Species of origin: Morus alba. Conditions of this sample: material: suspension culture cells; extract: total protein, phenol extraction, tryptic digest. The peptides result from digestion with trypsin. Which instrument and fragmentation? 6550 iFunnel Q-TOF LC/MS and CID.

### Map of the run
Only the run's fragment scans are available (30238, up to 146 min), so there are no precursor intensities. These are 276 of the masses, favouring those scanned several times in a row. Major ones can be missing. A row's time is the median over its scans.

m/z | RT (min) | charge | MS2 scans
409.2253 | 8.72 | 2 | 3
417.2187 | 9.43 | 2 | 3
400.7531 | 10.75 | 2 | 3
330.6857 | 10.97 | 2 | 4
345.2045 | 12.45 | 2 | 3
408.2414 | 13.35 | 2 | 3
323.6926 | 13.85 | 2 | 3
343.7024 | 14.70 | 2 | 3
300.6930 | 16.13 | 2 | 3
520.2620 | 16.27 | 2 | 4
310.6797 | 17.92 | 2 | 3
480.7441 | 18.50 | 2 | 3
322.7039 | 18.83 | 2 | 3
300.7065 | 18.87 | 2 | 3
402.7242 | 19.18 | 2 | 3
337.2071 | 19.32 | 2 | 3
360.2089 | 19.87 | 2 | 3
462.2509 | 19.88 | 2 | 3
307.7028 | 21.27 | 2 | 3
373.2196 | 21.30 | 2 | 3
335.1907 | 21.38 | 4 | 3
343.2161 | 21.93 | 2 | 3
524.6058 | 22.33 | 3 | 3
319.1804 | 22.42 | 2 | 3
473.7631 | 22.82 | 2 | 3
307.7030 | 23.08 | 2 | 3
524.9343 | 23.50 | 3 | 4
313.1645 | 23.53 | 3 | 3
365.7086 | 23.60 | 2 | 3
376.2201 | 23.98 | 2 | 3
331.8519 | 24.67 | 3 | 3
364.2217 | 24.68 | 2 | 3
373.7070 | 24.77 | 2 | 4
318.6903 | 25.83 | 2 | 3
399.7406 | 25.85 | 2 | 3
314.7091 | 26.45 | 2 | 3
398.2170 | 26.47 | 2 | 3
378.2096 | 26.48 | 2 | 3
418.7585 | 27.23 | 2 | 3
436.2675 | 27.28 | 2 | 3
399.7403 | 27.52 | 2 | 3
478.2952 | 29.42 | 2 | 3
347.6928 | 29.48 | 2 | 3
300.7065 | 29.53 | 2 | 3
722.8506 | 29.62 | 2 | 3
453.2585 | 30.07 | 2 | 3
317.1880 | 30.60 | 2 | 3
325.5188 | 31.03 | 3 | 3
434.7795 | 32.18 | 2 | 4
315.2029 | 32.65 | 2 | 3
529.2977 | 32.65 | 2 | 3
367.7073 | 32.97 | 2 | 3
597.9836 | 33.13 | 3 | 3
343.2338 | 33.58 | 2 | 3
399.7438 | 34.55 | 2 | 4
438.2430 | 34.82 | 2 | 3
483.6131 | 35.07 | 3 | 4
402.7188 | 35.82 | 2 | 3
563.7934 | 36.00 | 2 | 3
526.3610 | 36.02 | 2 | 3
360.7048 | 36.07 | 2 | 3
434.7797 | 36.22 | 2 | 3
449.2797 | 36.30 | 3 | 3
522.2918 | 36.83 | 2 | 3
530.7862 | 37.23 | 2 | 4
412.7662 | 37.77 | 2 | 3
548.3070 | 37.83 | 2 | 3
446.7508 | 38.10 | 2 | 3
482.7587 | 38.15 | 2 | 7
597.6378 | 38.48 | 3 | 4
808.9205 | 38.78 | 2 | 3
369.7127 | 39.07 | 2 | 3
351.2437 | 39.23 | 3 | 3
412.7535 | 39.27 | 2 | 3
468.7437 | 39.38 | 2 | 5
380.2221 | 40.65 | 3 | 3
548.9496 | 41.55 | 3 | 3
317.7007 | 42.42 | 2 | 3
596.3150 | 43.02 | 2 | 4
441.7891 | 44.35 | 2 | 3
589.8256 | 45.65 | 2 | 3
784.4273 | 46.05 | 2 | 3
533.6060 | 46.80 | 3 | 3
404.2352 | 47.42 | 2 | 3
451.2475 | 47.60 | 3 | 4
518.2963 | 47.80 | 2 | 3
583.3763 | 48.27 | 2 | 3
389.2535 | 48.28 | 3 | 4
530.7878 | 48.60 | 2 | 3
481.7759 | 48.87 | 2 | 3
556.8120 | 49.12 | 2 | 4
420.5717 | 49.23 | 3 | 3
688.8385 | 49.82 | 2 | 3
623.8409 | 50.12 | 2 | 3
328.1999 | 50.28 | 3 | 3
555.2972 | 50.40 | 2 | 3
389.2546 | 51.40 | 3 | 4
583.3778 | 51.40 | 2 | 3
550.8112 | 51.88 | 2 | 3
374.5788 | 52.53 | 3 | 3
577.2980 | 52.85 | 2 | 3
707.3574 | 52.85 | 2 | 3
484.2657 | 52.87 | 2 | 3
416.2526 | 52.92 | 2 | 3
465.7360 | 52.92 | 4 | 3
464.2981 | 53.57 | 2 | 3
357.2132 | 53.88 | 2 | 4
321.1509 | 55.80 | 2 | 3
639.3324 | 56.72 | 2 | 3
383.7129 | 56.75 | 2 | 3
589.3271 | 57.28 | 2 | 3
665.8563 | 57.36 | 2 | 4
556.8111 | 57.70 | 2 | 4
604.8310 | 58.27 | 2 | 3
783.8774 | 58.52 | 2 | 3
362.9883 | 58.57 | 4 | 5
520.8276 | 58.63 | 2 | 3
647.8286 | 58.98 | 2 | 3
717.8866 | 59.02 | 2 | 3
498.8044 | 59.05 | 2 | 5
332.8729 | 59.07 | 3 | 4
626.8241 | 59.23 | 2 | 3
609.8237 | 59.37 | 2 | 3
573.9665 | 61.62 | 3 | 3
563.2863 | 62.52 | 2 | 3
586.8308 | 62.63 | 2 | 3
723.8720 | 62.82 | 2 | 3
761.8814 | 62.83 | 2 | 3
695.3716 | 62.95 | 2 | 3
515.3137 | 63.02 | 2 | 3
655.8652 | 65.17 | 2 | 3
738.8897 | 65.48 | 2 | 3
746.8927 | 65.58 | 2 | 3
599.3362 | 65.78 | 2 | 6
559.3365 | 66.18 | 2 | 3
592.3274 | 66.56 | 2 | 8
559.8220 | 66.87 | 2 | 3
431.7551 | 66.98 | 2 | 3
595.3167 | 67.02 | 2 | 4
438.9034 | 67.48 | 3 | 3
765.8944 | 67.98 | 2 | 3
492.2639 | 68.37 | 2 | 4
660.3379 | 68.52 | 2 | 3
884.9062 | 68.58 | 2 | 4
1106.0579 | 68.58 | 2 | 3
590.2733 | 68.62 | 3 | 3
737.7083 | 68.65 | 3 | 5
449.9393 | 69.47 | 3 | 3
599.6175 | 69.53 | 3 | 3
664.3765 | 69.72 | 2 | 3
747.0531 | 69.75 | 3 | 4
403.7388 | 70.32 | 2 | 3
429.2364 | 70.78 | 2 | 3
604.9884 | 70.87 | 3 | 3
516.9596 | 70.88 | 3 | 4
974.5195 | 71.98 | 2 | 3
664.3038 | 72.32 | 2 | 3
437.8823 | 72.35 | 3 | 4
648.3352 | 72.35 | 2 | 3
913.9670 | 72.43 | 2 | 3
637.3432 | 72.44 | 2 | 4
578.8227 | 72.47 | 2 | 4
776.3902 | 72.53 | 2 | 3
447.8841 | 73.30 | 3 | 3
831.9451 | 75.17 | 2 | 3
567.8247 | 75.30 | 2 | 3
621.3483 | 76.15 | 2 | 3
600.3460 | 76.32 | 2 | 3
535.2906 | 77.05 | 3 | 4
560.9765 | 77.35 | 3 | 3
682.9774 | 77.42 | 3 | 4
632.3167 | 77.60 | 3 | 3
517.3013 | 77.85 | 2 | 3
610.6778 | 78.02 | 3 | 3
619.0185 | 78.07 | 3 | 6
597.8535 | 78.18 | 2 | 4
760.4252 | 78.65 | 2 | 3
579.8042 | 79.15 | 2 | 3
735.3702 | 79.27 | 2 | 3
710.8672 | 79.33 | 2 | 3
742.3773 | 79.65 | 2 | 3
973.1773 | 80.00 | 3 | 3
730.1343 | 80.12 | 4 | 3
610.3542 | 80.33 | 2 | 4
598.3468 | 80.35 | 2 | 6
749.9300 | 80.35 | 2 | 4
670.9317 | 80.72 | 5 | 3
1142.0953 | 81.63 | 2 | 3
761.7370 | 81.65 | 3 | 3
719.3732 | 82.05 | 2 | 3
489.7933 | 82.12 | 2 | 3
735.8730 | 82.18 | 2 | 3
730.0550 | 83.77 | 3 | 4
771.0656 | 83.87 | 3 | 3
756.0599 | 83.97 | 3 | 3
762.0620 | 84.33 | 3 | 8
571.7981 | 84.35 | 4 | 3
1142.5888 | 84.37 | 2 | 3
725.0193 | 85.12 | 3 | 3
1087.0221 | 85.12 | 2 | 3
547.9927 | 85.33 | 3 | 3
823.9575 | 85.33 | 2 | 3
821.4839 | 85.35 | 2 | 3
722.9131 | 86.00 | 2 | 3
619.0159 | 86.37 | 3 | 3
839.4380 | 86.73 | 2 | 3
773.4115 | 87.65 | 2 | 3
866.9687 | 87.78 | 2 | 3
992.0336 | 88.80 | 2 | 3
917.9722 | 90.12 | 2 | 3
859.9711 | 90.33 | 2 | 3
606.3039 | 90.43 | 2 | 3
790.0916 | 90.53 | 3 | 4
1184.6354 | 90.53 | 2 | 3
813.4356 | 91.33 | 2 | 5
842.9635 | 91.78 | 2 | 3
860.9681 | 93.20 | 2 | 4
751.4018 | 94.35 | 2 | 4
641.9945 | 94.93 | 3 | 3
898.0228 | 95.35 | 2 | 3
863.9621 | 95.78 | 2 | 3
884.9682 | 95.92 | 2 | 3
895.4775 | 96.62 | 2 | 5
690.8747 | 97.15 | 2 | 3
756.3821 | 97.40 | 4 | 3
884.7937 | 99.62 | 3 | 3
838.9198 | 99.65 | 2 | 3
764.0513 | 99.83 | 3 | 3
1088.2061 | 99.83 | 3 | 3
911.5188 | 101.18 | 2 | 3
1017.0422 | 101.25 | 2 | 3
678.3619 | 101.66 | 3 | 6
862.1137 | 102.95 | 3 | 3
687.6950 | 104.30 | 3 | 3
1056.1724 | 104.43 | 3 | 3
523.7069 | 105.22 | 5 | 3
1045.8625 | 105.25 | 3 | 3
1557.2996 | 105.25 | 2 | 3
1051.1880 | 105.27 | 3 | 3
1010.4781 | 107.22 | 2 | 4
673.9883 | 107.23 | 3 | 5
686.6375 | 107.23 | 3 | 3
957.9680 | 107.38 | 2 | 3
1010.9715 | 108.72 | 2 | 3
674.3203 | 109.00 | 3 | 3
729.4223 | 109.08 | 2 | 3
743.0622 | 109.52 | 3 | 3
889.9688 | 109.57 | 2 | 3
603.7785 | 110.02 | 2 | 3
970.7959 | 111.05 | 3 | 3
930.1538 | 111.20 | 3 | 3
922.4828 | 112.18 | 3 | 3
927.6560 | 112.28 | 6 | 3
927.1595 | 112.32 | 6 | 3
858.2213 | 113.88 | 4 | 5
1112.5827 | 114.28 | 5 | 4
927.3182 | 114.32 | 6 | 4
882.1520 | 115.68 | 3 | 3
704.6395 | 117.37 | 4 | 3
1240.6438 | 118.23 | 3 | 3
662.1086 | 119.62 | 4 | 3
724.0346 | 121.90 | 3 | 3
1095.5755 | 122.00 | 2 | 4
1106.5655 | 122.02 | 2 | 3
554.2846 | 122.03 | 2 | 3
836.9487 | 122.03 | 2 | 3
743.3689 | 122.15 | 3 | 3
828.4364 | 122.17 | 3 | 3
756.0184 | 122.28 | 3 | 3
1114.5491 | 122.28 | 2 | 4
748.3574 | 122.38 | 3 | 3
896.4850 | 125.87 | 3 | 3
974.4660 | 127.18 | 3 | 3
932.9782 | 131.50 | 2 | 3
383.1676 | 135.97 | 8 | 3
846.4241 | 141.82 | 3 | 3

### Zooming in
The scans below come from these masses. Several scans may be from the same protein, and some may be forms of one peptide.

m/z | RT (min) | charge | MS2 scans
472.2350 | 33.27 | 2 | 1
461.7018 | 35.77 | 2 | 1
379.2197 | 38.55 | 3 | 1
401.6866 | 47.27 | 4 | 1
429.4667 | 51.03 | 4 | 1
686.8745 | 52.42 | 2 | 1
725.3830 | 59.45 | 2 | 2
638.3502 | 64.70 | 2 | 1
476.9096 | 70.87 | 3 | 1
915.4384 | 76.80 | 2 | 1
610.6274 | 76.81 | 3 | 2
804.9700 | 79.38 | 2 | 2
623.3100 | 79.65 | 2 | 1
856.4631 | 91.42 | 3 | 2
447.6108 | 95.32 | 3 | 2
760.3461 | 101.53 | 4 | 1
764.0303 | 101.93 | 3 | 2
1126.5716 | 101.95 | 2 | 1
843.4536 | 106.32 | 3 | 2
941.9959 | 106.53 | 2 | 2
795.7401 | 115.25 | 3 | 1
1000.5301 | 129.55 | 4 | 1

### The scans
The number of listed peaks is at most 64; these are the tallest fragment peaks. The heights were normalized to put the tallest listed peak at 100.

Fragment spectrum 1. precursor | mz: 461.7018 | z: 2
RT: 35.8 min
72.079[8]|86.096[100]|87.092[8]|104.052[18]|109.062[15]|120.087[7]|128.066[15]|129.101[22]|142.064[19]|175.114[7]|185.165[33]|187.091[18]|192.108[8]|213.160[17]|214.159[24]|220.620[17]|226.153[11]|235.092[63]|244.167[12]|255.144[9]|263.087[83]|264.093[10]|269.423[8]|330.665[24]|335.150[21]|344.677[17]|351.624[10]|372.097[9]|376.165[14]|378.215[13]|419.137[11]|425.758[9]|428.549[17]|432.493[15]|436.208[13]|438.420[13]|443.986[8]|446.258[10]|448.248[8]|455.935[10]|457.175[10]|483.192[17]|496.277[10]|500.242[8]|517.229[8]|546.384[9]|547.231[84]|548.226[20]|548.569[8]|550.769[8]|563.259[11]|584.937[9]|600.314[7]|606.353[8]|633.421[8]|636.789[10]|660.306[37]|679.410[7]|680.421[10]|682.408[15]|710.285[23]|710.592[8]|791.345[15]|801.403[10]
Shortlist:
  MMIPDC(+57.02)R (confidence 0.90)
Ions assigned: 335.150 y2, 547.231 y4, 660.306 y5, 330.665 y5^2+, 791.345 y6, 263.087 b2, 235.092 a2, 86.096 L/I immonium, 104.052 M immonium

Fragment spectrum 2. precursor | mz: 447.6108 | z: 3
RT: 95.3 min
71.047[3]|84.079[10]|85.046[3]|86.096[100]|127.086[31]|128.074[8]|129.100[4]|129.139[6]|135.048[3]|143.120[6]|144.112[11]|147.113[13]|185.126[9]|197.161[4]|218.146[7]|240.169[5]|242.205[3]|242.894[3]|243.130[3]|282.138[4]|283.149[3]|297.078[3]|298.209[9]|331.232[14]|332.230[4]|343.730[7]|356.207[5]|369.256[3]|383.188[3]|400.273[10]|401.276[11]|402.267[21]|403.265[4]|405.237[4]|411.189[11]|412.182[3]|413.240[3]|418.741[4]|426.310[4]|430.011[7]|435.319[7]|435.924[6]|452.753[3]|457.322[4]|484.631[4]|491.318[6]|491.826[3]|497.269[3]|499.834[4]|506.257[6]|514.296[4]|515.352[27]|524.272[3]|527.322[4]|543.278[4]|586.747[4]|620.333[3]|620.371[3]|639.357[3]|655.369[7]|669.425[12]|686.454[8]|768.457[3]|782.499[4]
Shortlist:
  EGLELLK(+43.01)IAIAK (confidence 0.90)
Ions assigned: 147.113 y1, 218.146 y2, 331.232 y3, 402.267 y4, 515.352 y5, 686.454 y6, 343.730 y6^2+, 400.273 y7^2+, 655.369 b6, 129.100 y1-18, 669.425 y6-17, 782.499 y7-17, 411.189 b4-18, 524.272 b5-18, 185.126 internal-IA, 298.209 internal-IAI, 413.240 internal-GLEL, 84.079 K-17 immonium, 86.096 L/I immonium

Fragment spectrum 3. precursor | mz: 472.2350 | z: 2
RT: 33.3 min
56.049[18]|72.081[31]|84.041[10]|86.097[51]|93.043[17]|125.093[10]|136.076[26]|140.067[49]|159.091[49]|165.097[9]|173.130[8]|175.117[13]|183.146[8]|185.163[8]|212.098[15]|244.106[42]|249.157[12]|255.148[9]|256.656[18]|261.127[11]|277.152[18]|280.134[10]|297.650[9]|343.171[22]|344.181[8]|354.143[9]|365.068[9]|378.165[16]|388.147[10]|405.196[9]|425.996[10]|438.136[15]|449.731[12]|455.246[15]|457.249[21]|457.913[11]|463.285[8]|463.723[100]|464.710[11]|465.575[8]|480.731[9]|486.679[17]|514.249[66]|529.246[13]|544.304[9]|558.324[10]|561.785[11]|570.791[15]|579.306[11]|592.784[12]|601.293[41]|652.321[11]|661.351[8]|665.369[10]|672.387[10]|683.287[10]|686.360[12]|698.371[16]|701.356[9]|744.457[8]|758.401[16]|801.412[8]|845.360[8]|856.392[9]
Shortlist: no confident match

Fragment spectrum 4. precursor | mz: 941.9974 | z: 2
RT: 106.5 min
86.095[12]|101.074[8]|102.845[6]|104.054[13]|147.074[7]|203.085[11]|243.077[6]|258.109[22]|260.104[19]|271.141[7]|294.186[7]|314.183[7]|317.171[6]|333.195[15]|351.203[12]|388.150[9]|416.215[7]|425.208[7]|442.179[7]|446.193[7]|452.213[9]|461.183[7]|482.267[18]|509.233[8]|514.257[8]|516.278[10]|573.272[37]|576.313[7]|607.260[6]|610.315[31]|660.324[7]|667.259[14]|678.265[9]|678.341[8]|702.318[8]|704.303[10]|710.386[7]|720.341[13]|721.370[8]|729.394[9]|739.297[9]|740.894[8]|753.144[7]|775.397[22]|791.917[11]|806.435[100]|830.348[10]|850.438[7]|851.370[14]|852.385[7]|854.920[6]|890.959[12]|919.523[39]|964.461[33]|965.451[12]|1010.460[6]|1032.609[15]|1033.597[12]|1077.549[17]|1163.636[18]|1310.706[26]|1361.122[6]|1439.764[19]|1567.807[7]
Shortlist:
  LAMQEFMILPVGASTFK (confidence 0.99)
Ions assigned: 294.186 y2, 482.267 y4, 610.315 y6, 806.435 y8, 919.523 y9, 1032.609 y10, 1163.636 y11, 1310.706 y12, 1439.764 y13, 1567.807 y14, 573.272 b5, 720.341 b6, 851.370 b7, 964.461 b8, 1077.549 b9, 775.397 y14-18^2+, 702.318 b6-18, 203.085 internal-AM, 258.109 internal-QE, 260.104 internal-MQ, 86.095 L/I immonium, 104.054 M immonium

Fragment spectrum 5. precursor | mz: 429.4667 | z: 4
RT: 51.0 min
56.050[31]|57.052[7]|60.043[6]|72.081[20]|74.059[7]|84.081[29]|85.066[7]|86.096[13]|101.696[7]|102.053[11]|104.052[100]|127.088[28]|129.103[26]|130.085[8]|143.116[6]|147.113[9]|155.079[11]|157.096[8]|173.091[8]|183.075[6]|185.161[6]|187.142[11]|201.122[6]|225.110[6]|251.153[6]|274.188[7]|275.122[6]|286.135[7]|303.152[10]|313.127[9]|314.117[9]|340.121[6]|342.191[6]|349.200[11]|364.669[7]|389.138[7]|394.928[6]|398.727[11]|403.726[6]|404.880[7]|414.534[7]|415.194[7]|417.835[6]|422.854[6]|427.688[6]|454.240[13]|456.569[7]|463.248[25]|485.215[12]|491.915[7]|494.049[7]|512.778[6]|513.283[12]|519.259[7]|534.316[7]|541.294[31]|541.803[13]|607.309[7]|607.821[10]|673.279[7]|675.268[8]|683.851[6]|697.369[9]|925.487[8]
Shortlist:
  EAMK(+43.01)MGVEVYHHLK (confidence 0.85)
Ions assigned: 147.113 y1, 74.059 y1^2+, 534.316 y4, 697.369 y5, 398.727 y6^2+, 925.487 y7, 463.248 y7^2+, 512.778 y8^2+, 342.191 y8^3+, 541.294 y9^2+, 404.880 y10^3+, 129.103 y1-18, 130.085 y1-17, 454.240 y7-18^2+, 683.851 y11-17^2+, 183.075 b2-18, 314.117 b3-18, 485.215 b4-18, 673.279 b6-18, 102.053 a1, 173.091 a2, 157.096 internal-GV, 72.081 V immonium, 84.081 K-17 immonium, 86.096 L/I immonium, 104.052 M immonium

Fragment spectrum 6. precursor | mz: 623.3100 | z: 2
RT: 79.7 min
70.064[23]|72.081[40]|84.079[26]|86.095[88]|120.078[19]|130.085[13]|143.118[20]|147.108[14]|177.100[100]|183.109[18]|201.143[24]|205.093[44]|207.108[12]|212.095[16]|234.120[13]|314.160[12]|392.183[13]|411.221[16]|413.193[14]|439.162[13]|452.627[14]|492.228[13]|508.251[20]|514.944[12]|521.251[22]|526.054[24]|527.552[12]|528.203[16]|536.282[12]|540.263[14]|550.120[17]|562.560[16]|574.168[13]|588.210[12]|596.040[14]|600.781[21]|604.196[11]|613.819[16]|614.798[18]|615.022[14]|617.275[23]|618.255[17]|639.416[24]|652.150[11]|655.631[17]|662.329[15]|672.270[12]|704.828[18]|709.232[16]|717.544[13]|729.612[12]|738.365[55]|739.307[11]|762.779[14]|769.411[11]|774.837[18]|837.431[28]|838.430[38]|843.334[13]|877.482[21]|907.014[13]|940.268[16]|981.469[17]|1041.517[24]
Shortlist:
  GFGFVVFESEK (confidence 0.90)
Ions assigned: 492.228 y4, 738.365 y6, 837.431 y7, 1041.517 y9, 205.093 b2, 508.251 b5, 130.085 y1-17, 177.100 a2, 234.120 a3, 614.798 precursor-17^2+, 72.081 V immonium, 84.079 K-17 immonium, 120.078 F immonium

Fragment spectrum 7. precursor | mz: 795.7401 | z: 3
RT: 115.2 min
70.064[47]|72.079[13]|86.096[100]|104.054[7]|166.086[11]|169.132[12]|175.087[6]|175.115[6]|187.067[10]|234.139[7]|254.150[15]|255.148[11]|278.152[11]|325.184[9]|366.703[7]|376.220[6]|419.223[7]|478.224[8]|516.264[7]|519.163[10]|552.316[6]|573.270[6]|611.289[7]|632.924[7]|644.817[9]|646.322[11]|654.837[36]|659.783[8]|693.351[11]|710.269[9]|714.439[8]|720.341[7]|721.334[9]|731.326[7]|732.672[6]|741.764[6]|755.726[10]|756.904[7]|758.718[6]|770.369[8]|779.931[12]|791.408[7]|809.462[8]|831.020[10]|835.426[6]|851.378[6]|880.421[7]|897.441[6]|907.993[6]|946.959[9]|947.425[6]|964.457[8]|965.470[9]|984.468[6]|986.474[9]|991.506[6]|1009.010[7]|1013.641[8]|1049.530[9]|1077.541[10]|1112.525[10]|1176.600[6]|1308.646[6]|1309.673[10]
Relative to scan 4, this peptide measures about 502.22 Da heavier. Recurring here: that scan's b5, b6, b7, b8 and b9. Shifted by that mass: that scan's y4 to 984.468 (y8 here), y6 to 1112.525 (y10 here), y8 to 1308.646 (y12 here).
Shortlist:
  LAMQEFMILPVGASTFK(+43.01)EAMK (confidence 0.65)
  LAMQEFMILPVGASTFKEAMK(+43.01) (confidence 0.25)
Ions assigned (first sequence): 278.152 y2, 478.224 y4, 897.441 y7, 984.468 y8, 1112.525 y10, 1308.646 y12, 654.837 y12^2+, 573.270 b5, 720.341 b6, 851.378 b7, 964.457 b8, 1077.541 b9, 880.421 y7-17, 646.322 y12-17^2+, 947.425 b8-17, 254.150 internal-PVG, 325.184 internal-PVGA, 70.064 P immonium, 72.079 V immonium, 86.096 L/I immonium, 104.054 M immonium

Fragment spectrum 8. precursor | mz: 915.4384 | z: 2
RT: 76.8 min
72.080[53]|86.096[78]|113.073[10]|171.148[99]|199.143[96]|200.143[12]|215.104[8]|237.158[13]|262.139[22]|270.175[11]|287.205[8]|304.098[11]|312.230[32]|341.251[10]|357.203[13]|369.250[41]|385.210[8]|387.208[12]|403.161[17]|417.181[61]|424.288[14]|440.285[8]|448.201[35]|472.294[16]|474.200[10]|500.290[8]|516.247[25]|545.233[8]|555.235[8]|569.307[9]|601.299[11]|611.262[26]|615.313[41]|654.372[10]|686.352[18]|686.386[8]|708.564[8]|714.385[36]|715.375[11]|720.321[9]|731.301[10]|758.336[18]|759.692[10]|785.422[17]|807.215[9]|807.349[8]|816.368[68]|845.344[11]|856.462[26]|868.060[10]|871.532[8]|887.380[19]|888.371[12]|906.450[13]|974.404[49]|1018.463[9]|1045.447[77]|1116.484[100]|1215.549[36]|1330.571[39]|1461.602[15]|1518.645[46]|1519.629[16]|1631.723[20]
Shortlist:
  VVIGMDVAASEFYGEDK (confidence 0.99)
Ions assigned: 262.139 y2, 448.201 y4, 611.262 y5, 758.336 y6, 887.380 y7, 974.404 y8, 1045.447 y9, 1116.484 y10, 1215.549 y11, 1330.571 y12, 1461.602 y13, 731.301 y13^2+, 1518.645 y14, 1631.723 y15, 816.368 y15^2+, 199.143 b2, 312.230 b3, 369.250 b4, 500.290 b5, 615.313 b6, 714.385 b7, 785.422 b8, 856.462 b9, 807.349 y15-18^2+, 171.148 a2, 472.294 a5, 686.386 a7, 215.104 internal-DV, 304.098 internal-GMD, 403.161 internal-GMDV, 417.181 internal-IGMD, 72.080 V immonium, 86.096 L/I immonium

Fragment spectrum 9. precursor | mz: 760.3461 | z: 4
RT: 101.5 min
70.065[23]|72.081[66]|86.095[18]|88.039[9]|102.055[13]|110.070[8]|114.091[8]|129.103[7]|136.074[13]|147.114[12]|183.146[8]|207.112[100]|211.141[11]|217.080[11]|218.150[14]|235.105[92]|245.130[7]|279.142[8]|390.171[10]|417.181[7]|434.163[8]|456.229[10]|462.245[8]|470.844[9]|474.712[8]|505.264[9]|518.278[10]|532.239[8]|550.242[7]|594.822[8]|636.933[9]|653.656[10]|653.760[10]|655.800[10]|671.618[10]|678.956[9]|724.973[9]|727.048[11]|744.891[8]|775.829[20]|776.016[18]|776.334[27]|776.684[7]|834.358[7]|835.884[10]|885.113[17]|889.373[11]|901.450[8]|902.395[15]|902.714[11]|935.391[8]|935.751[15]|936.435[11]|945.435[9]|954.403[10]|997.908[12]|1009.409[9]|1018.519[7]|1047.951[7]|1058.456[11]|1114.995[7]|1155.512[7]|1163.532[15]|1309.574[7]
Shortlist: no confident match

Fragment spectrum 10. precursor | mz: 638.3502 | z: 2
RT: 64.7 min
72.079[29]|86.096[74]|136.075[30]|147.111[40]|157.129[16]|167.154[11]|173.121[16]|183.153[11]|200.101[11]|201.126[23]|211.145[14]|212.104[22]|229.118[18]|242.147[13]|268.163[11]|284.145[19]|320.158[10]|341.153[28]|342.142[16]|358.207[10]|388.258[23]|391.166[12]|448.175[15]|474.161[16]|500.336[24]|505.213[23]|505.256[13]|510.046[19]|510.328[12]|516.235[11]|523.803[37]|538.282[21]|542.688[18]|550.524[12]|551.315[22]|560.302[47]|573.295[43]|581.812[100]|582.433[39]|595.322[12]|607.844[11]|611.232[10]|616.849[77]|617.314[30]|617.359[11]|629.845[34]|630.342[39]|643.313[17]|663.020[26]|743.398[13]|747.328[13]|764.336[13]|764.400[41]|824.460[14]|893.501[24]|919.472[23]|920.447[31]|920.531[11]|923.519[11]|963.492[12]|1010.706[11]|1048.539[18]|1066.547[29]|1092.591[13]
Shortlist:
  IPGDALK(+43.01)DLYK (confidence 0.50)
Ions assigned: 147.111 y1, 538.282 y4, 893.501 y7, 211.145 b2, 268.163 b3, 573.295 y10-17^2+, 86.096 L/I immonium, 136.075 Y immonium

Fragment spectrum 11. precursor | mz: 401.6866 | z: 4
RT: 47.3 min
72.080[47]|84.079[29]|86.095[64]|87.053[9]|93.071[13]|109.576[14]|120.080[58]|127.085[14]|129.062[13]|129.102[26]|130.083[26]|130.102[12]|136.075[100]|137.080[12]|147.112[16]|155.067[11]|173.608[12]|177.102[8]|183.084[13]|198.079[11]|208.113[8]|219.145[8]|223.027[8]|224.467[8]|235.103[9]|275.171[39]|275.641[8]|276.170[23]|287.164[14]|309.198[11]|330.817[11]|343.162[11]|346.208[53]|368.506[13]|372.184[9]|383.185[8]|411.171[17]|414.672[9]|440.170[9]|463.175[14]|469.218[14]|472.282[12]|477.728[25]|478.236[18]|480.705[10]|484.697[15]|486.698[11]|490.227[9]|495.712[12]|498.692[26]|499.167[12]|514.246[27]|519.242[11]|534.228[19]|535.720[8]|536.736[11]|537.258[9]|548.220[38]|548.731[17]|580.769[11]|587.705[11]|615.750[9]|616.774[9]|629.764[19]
Shortlist:
  IEEELGSEAVYAGAK, carrying a calcium ion in place of two protons (+37.947 Da) at an undetermined site (confidence 0.25)
Ions assigned: 147.112 y1, 275.171 y3, 346.208 y4, 173.608 y4^2+, 495.712 y10^2+, 616.774 y12^2+, 372.184 b3, 129.102 y1-18, 72.080 V immonium, 86.095 L/I immonium, 136.075 Y immonium, 137.080 Y immonium isotope

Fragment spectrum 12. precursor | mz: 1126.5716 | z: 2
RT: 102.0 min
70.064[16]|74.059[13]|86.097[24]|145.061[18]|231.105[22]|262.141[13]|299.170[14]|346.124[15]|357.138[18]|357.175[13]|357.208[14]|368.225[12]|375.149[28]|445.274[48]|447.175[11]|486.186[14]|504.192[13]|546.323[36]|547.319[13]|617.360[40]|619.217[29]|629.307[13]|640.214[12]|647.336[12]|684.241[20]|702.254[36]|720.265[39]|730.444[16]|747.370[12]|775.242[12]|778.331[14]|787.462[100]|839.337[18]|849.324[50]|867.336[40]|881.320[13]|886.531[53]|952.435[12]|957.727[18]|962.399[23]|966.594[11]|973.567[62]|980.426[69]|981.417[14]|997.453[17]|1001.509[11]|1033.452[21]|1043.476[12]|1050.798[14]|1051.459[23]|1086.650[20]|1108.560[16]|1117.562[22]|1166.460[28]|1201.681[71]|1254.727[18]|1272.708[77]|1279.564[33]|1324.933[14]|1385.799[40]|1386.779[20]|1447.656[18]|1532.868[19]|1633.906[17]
Shortlist:
  SGETEDTFIADLSVGLATGQIK (confidence 0.99)
Ions assigned: 445.274 y4, 546.323 y5, 617.360 y6, 730.444 y7, 787.462 y8, 886.531 y9, 973.567 y10, 1086.650 y11, 1201.681 y12, 1272.708 y13, 1385.799 y14, 1532.868 y15, 1633.906 y16, 145.061 b2, 375.149 b4, 504.192 b5, 619.217 b6, 720.265 b7, 867.336 b8, 980.426 b9, 1051.459 b10, 1279.564 b12, 357.138 b4-18, 486.186 b5-18, 702.254 b7-18, 849.324 b8-18, 962.399 b9-18, 1033.452 b10-18, 1447.656 b14-18, 839.337 a8, 1117.562 precursor-18^2+, 299.170 internal-GQI, 346.124 internal-TED, 74.059 T immonium, 86.097 L/I immonium

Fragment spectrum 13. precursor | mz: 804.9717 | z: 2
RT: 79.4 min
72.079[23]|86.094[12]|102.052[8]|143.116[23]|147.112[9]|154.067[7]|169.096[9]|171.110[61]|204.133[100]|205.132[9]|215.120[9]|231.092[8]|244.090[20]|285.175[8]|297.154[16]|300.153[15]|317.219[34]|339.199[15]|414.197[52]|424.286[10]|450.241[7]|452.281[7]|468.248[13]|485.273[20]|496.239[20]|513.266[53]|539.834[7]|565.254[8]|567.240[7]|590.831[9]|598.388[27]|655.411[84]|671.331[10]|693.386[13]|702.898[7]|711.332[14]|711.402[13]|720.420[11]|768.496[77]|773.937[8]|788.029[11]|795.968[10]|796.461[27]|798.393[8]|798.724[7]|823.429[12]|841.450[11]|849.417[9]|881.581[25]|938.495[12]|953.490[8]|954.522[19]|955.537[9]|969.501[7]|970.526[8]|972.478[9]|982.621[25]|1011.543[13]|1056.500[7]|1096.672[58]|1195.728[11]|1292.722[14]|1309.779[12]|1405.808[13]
Shortlist:
  AVENVNTIIGPALIGK (confidence 0.99)
Ions assigned: 147.112 y1, 204.133 y2, 317.219 y3, 598.388 y6, 655.411 y7, 768.496 y8, 881.581 y9, 982.621 y10, 1096.672 y11, 1195.728 y12, 1309.779 y13, 171.110 b2, 300.153 b3, 414.197 b4, 513.266 b5, 841.450 b8, 954.522 b9, 1011.543 b10, 1292.722 b13, 1405.808 b14, 539.834 y11-18^2+, 711.402 y14-17^2+, 496.239 b5-17, 711.332 b7-17, 823.429 b8-18, 143.116 a2, 485.273 a5, 795.968 precursor-18^2+, 796.461 precursor-17^2+, 169.096 internal-PA, 244.090 internal-EN, 339.199 internal-IGPA, 72.079 V immonium, 86.094 L/I immonium

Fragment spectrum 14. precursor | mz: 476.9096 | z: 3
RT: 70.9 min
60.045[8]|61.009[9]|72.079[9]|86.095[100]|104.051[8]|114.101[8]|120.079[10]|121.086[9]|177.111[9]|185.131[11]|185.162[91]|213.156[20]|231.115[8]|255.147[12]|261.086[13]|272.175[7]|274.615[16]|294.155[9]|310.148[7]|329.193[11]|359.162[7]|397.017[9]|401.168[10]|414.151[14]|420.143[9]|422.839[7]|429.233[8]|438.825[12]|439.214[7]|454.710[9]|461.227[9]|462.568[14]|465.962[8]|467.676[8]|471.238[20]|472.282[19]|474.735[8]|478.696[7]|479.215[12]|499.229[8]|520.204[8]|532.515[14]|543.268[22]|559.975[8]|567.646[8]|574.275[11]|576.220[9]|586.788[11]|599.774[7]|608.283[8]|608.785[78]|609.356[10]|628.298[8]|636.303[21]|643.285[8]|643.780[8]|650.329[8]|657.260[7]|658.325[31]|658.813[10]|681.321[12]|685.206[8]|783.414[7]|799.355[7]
Shortlist: not identified

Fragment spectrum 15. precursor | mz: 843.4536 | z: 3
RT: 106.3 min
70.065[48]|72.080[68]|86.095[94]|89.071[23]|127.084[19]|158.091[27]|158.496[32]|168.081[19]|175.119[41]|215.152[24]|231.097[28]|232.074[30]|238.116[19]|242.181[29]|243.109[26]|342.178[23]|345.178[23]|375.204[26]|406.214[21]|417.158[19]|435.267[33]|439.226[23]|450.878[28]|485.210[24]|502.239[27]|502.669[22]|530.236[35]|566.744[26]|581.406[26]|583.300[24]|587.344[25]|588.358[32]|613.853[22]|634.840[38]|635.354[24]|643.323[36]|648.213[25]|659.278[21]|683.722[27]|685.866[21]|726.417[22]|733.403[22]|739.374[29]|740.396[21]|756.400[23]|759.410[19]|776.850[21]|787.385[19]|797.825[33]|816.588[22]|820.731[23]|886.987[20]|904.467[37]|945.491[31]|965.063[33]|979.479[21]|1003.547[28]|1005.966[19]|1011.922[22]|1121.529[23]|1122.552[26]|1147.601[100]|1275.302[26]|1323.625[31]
Shortlist:
  AC(+57.02)NALLLK(+43.01)VNQIGSVTESIEAVR (confidence 0.90)
Ions assigned: 175.119 y1, 587.344 y5, 904.467 y8, 1003.547 y9, 1147.601 y11, 886.987 y16^2+, 232.074 b2, 417.158 b4, 530.236 b5, 643.323 b6, 756.400 b7, 634.840 b11^2+, 158.091 y1-17, 685.866 y13-18^2+, 739.374 b7-17, 502.239 a5, 342.178 internal-VNQ, 345.178 internal-GSVT, 72.080 V immonium, 86.095 L/I immonium

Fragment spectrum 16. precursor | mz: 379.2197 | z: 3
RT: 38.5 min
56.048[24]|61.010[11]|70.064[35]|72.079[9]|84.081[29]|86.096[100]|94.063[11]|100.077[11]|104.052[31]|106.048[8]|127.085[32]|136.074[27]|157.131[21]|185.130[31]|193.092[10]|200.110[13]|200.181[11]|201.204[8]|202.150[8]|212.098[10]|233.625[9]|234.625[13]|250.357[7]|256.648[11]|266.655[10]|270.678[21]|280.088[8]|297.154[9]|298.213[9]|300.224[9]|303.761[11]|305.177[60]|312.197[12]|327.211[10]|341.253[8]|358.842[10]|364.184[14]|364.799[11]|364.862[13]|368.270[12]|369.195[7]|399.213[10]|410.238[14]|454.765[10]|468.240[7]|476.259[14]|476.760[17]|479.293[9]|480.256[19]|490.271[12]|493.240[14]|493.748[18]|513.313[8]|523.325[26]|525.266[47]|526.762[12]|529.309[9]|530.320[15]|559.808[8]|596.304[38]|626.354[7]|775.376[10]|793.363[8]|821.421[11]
Shortlist:
  IAIAK(+43.01)AGYTGK (confidence 0.90)
Ions assigned: 305.177 y3, 468.240 y4, 234.625 y4^2+, 525.266 y5, 596.304 y6, 476.259 y9^2+, 185.130 b2, 298.213 b3, 270.678 b5^2+, 821.421 y8-17, 523.325 b5-17, 157.131 a2, 84.081 K-17 immonium, 86.096 L/I immonium, 136.074 Y immonium, 476.760 y9^2+ isotope

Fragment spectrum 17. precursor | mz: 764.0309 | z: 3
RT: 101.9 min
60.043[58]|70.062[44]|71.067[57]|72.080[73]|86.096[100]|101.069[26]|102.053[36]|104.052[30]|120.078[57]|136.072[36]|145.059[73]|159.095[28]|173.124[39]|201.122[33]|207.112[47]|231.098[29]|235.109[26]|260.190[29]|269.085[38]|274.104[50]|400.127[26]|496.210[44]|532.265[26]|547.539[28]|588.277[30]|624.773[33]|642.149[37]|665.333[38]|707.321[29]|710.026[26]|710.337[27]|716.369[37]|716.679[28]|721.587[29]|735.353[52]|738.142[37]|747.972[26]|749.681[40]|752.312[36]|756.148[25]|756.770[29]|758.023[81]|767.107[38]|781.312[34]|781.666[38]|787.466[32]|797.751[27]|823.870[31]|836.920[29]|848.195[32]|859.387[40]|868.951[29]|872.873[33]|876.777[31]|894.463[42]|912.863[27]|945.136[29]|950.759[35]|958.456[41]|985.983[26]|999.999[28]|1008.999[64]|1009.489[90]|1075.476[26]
Shortlist: not identified

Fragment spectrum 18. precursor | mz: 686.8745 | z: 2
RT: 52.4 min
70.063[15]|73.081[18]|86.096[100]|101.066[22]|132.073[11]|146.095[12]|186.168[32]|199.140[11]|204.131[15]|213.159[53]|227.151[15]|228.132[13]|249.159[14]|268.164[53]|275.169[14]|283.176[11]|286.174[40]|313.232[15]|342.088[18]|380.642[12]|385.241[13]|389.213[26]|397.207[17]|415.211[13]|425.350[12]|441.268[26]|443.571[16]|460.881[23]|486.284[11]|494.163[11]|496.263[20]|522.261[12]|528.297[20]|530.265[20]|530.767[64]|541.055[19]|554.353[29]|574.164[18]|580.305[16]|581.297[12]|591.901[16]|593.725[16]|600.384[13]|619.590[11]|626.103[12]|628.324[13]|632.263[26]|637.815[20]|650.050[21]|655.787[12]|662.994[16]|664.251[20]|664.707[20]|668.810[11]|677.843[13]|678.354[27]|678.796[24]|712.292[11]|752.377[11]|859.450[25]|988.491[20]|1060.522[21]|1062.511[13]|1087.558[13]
Shortlist:
  ATLVELEEVNQK (confidence 0.90)
Ions assigned: 275.169 y2, 389.213 y3, 859.450 y7, 988.491 y8, 1087.558 y9, 286.174 b3, 385.241 b4, 268.164 b3-18, 678.354 precursor-17^2+, 86.096 L/I immonium

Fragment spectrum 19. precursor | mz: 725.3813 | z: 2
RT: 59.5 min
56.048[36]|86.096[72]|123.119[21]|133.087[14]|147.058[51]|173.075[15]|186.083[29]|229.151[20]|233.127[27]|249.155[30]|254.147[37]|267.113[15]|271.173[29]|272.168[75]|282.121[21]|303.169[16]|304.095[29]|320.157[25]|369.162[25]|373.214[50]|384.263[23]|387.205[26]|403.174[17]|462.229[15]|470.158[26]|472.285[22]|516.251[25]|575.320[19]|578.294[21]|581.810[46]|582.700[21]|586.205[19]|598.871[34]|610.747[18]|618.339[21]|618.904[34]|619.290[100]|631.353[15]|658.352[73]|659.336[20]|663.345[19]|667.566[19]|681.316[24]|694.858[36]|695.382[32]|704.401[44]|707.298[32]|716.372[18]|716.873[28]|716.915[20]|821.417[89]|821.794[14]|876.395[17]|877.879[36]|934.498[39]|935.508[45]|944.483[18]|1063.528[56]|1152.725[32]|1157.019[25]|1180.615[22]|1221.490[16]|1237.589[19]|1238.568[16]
Shortlist: none found

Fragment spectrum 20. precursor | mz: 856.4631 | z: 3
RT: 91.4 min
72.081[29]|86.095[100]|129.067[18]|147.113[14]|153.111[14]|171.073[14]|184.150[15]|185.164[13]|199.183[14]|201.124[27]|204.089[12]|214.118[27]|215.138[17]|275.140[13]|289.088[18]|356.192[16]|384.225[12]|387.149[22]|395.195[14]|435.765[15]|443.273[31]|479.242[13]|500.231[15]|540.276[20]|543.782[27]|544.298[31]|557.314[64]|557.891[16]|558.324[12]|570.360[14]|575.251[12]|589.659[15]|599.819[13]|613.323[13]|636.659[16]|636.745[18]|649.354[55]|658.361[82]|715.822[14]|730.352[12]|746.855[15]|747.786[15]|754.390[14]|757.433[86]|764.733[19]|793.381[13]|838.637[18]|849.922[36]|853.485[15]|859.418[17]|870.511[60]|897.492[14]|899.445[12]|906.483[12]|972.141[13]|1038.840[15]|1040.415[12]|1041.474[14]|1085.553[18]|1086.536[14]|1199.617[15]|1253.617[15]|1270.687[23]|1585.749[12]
Shortlist:
  LTSEIGEQVQIVGDDLLVTNPK(+43.01)R (confidence 0.40)
Ions assigned: 443.273 y3, 557.314 y4, 658.361 y5, 757.433 y6, 870.511 y7, 435.765 y7^2+, 1270.687 y11, 215.138 b2, 544.298 b5, 730.352 b7, 1085.553 b10, 853.485 y7-17, 201.124 internal-VT, 356.192 internal-QVQ, 387.149 internal-VGDD, 72.081 V immonium, 86.095 L/I immonium

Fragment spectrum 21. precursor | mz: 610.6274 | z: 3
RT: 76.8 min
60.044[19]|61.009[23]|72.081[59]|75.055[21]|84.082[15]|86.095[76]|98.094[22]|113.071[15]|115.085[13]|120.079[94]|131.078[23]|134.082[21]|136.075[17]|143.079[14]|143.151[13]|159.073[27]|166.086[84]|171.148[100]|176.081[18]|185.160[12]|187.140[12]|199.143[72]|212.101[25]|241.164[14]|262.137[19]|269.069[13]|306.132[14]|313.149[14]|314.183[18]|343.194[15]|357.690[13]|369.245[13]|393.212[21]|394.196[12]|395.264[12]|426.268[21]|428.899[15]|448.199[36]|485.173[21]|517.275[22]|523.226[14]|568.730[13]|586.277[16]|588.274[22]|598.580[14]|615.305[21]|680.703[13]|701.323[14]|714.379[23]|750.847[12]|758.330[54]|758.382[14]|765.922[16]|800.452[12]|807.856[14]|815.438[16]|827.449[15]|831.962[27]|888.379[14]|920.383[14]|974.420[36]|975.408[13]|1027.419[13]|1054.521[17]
Same neutral mass as scan 8, in a different charge state and at about the same time. Shared peaks include scan 8's b2, b4, b6, b7, y2, y4, y6 and y8.
Shortlist:
  VVIGMDVAASEFYGEDK (confidence 0.99)
Ions assigned: 262.137 y2, 448.199 y4, 306.132 y5^2+, 758.330 y6, 974.420 y8, 523.226 y9^2+, 199.143 b2, 369.245 b4, 615.305 b6, 714.379 b7, 1027.419 y9-18, 807.856 y15-17^2+, 1054.521 b11-18, 171.148 a2, 115.085 internal-AA-28, 143.079 internal-AA, 60.044 S immonium, 72.081 V immonium, 86.095 L/I immonium, 120.079 F immonium, 136.075 Y immonium

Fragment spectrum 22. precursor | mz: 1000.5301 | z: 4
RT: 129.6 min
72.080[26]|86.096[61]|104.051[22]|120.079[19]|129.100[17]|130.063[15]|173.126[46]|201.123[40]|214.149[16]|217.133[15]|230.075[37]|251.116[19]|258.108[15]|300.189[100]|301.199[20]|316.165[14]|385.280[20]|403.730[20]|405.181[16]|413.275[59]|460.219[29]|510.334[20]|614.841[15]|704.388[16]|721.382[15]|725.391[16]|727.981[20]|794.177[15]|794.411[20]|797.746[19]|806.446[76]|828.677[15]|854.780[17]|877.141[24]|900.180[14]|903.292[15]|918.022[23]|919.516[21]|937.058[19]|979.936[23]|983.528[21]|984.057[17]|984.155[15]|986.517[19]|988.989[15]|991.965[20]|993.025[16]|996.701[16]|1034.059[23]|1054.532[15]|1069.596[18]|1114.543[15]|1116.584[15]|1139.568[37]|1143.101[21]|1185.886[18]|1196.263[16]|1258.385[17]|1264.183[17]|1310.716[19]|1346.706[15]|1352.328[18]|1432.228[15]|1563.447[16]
Shortlist:
  SLVLPVPAFNVINGGS(+27.99)HAGNKLAM(+15.99)QEFMILPVGASTFK (confidence 0.25)
Ions assigned: 806.446 y8, 403.730 y8^2+, 919.516 y9, 1310.716 y12, 1196.263 y34^3+, 201.123 b2, 300.189 b3, 413.275 b4, 510.334 b5, 1143.101 b23^2+, 129.100 y1-18, 173.126 a2, 385.280 a4, 230.075 internal-GGS(+27.99), 316.165 internal-PAF, 460.219 internal-LAM(+15.99)Q, 72.080 V immonium, 86.096 L/I immonium, 104.051 M immonium, 120.079 F immonium

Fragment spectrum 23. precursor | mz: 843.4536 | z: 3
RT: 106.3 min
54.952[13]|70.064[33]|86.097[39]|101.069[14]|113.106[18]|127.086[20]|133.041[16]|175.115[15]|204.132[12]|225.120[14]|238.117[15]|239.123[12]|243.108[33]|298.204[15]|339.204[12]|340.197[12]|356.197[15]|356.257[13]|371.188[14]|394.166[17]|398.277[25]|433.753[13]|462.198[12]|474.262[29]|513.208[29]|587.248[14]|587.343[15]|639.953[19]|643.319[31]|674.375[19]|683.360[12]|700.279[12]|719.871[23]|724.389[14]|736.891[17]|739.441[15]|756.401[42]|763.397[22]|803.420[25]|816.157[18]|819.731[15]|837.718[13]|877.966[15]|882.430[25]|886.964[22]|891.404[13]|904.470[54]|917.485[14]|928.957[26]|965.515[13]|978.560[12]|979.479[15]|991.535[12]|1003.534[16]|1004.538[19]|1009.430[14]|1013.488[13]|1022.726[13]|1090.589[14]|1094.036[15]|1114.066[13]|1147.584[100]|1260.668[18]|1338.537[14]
Same precursor as scan 15 and at about the same time. Recurring here: that scan's b6, b7, y1, y5, y8, y9 and y11.
Shortlist:
  AC(+57.02)NALLLK(+43.01)VNQIGSVTESIEAVR (confidence 0.90)
Ions assigned: 175.115 y1, 474.262 y4, 587.343 y5, 674.375 y6, 803.420 y7, 904.470 y8, 1003.534 y9, 1147.584 y11, 1260.668 y12, 886.964 y16^2+, 643.319 b6, 756.401 b7, 763.397 b14^2+, 877.966 y16-18^2+, 991.535 y18-17^2+, 513.208 b5-17, 86.097 L/I immonium, 101.069 Q immonium, 133.041 C(cam) immonium, 1004.538 y9 isotope

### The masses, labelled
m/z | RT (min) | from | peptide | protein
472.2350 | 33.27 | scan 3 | unlabelled | -
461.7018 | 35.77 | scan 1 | MMIPDC(+57.02)R | Tubulin-specific chaperone A (W9R525)
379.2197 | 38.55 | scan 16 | IAIAK(+43.01)AGYTGK | phosphopyruvate hydratase (W9RDF9)
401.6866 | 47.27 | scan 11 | IEEELGSEAVYAGAK plus a calcium ion in place of two protons (+37.947 Da), site not determined (only a guess) | phosphopyruvate hydratase (W9RDF9), if the peptide is right
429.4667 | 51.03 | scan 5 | EAMK(+43.01)MGVEVYHHLK | phosphopyruvate hydratase (W9RDF9)
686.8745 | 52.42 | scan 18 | ATLVELEEVNQK | Tubulin-specific chaperone A (W9R525)
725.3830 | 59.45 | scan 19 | unlabelled | -
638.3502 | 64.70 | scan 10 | IPGDALK(+43.01)DLYK (uncertain) | phosphopyruvate hydratase (W9RDF9), if the peptide is right
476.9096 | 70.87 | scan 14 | unlabelled | -
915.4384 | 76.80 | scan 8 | VVIGMDVAASEFYGEDK | phosphopyruvate hydratase (W9RDF9)
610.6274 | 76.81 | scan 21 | VVIGMDVAASEFYGEDK | phosphopyruvate hydratase (W9RDF9)
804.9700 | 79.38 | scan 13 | AVENVNTIIGPALIGK | phosphopyruvate hydratase (W9RDF9)
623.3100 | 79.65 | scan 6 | GFGFVVFESEK | Heterogeneous nuclear ribonucleoprotein 27C (W9QFM0)
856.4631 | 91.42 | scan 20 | LTSEIGEQVQIVGDDLLVTNPK(+43.01)R (only a guess) | phosphopyruvate hydratase (W9RDF9), if the peptide is right
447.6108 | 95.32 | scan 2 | EGLELLK(+43.01)IAIAK | phosphopyruvate hydratase (W9RDF9)
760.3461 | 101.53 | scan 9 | unlabelled | -
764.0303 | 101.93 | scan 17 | unlabelled | -
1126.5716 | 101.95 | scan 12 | SGETEDTFIADLSVGLATGQIK | phosphopyruvate hydratase (W9RDF9)
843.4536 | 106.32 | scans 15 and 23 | AC(+57.02)NALLLK(+43.01)VNQIGSVTESIEAVR | phosphopyruvate hydratase (W9RDF9)
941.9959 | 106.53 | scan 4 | LAMQEFMILPVGASTFK | phosphopyruvate hydratase (W9RDF9)
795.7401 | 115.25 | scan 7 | LAMQEFMILPVGASTFK(+43.01)EAMK (site uncertain) | phosphopyruvate hydratase (W9RDF9)
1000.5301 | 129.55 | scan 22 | SLVLPVPAFNVINGGS(+27.99)HAGNKLAM(+15.99)QEFMILPVGASTFK (only a guess) | phosphopyruvate hydratase (W9RDF9), if the peptide is right

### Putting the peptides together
- Scans 1 and 18: 2 peptides of Tubulin-specific chaperone A (L484_023817, W9R525, Morus notabilis). These scans cover residues 61-67 and 79-90 of its 120 residues.
- Scans 2, 4, 5, 7, 8, 12, 13, 15, 16, 21 and 23: 9 peptides of phosphopyruvate hydratase (L484_003561, W9RDF9, Morus notabilis). These scans cover residues 66-81, 168-198, 227-261, 345-367 and 382-403 of its 444 residues. Scans 10, 11, 20 and 22 may belong here too.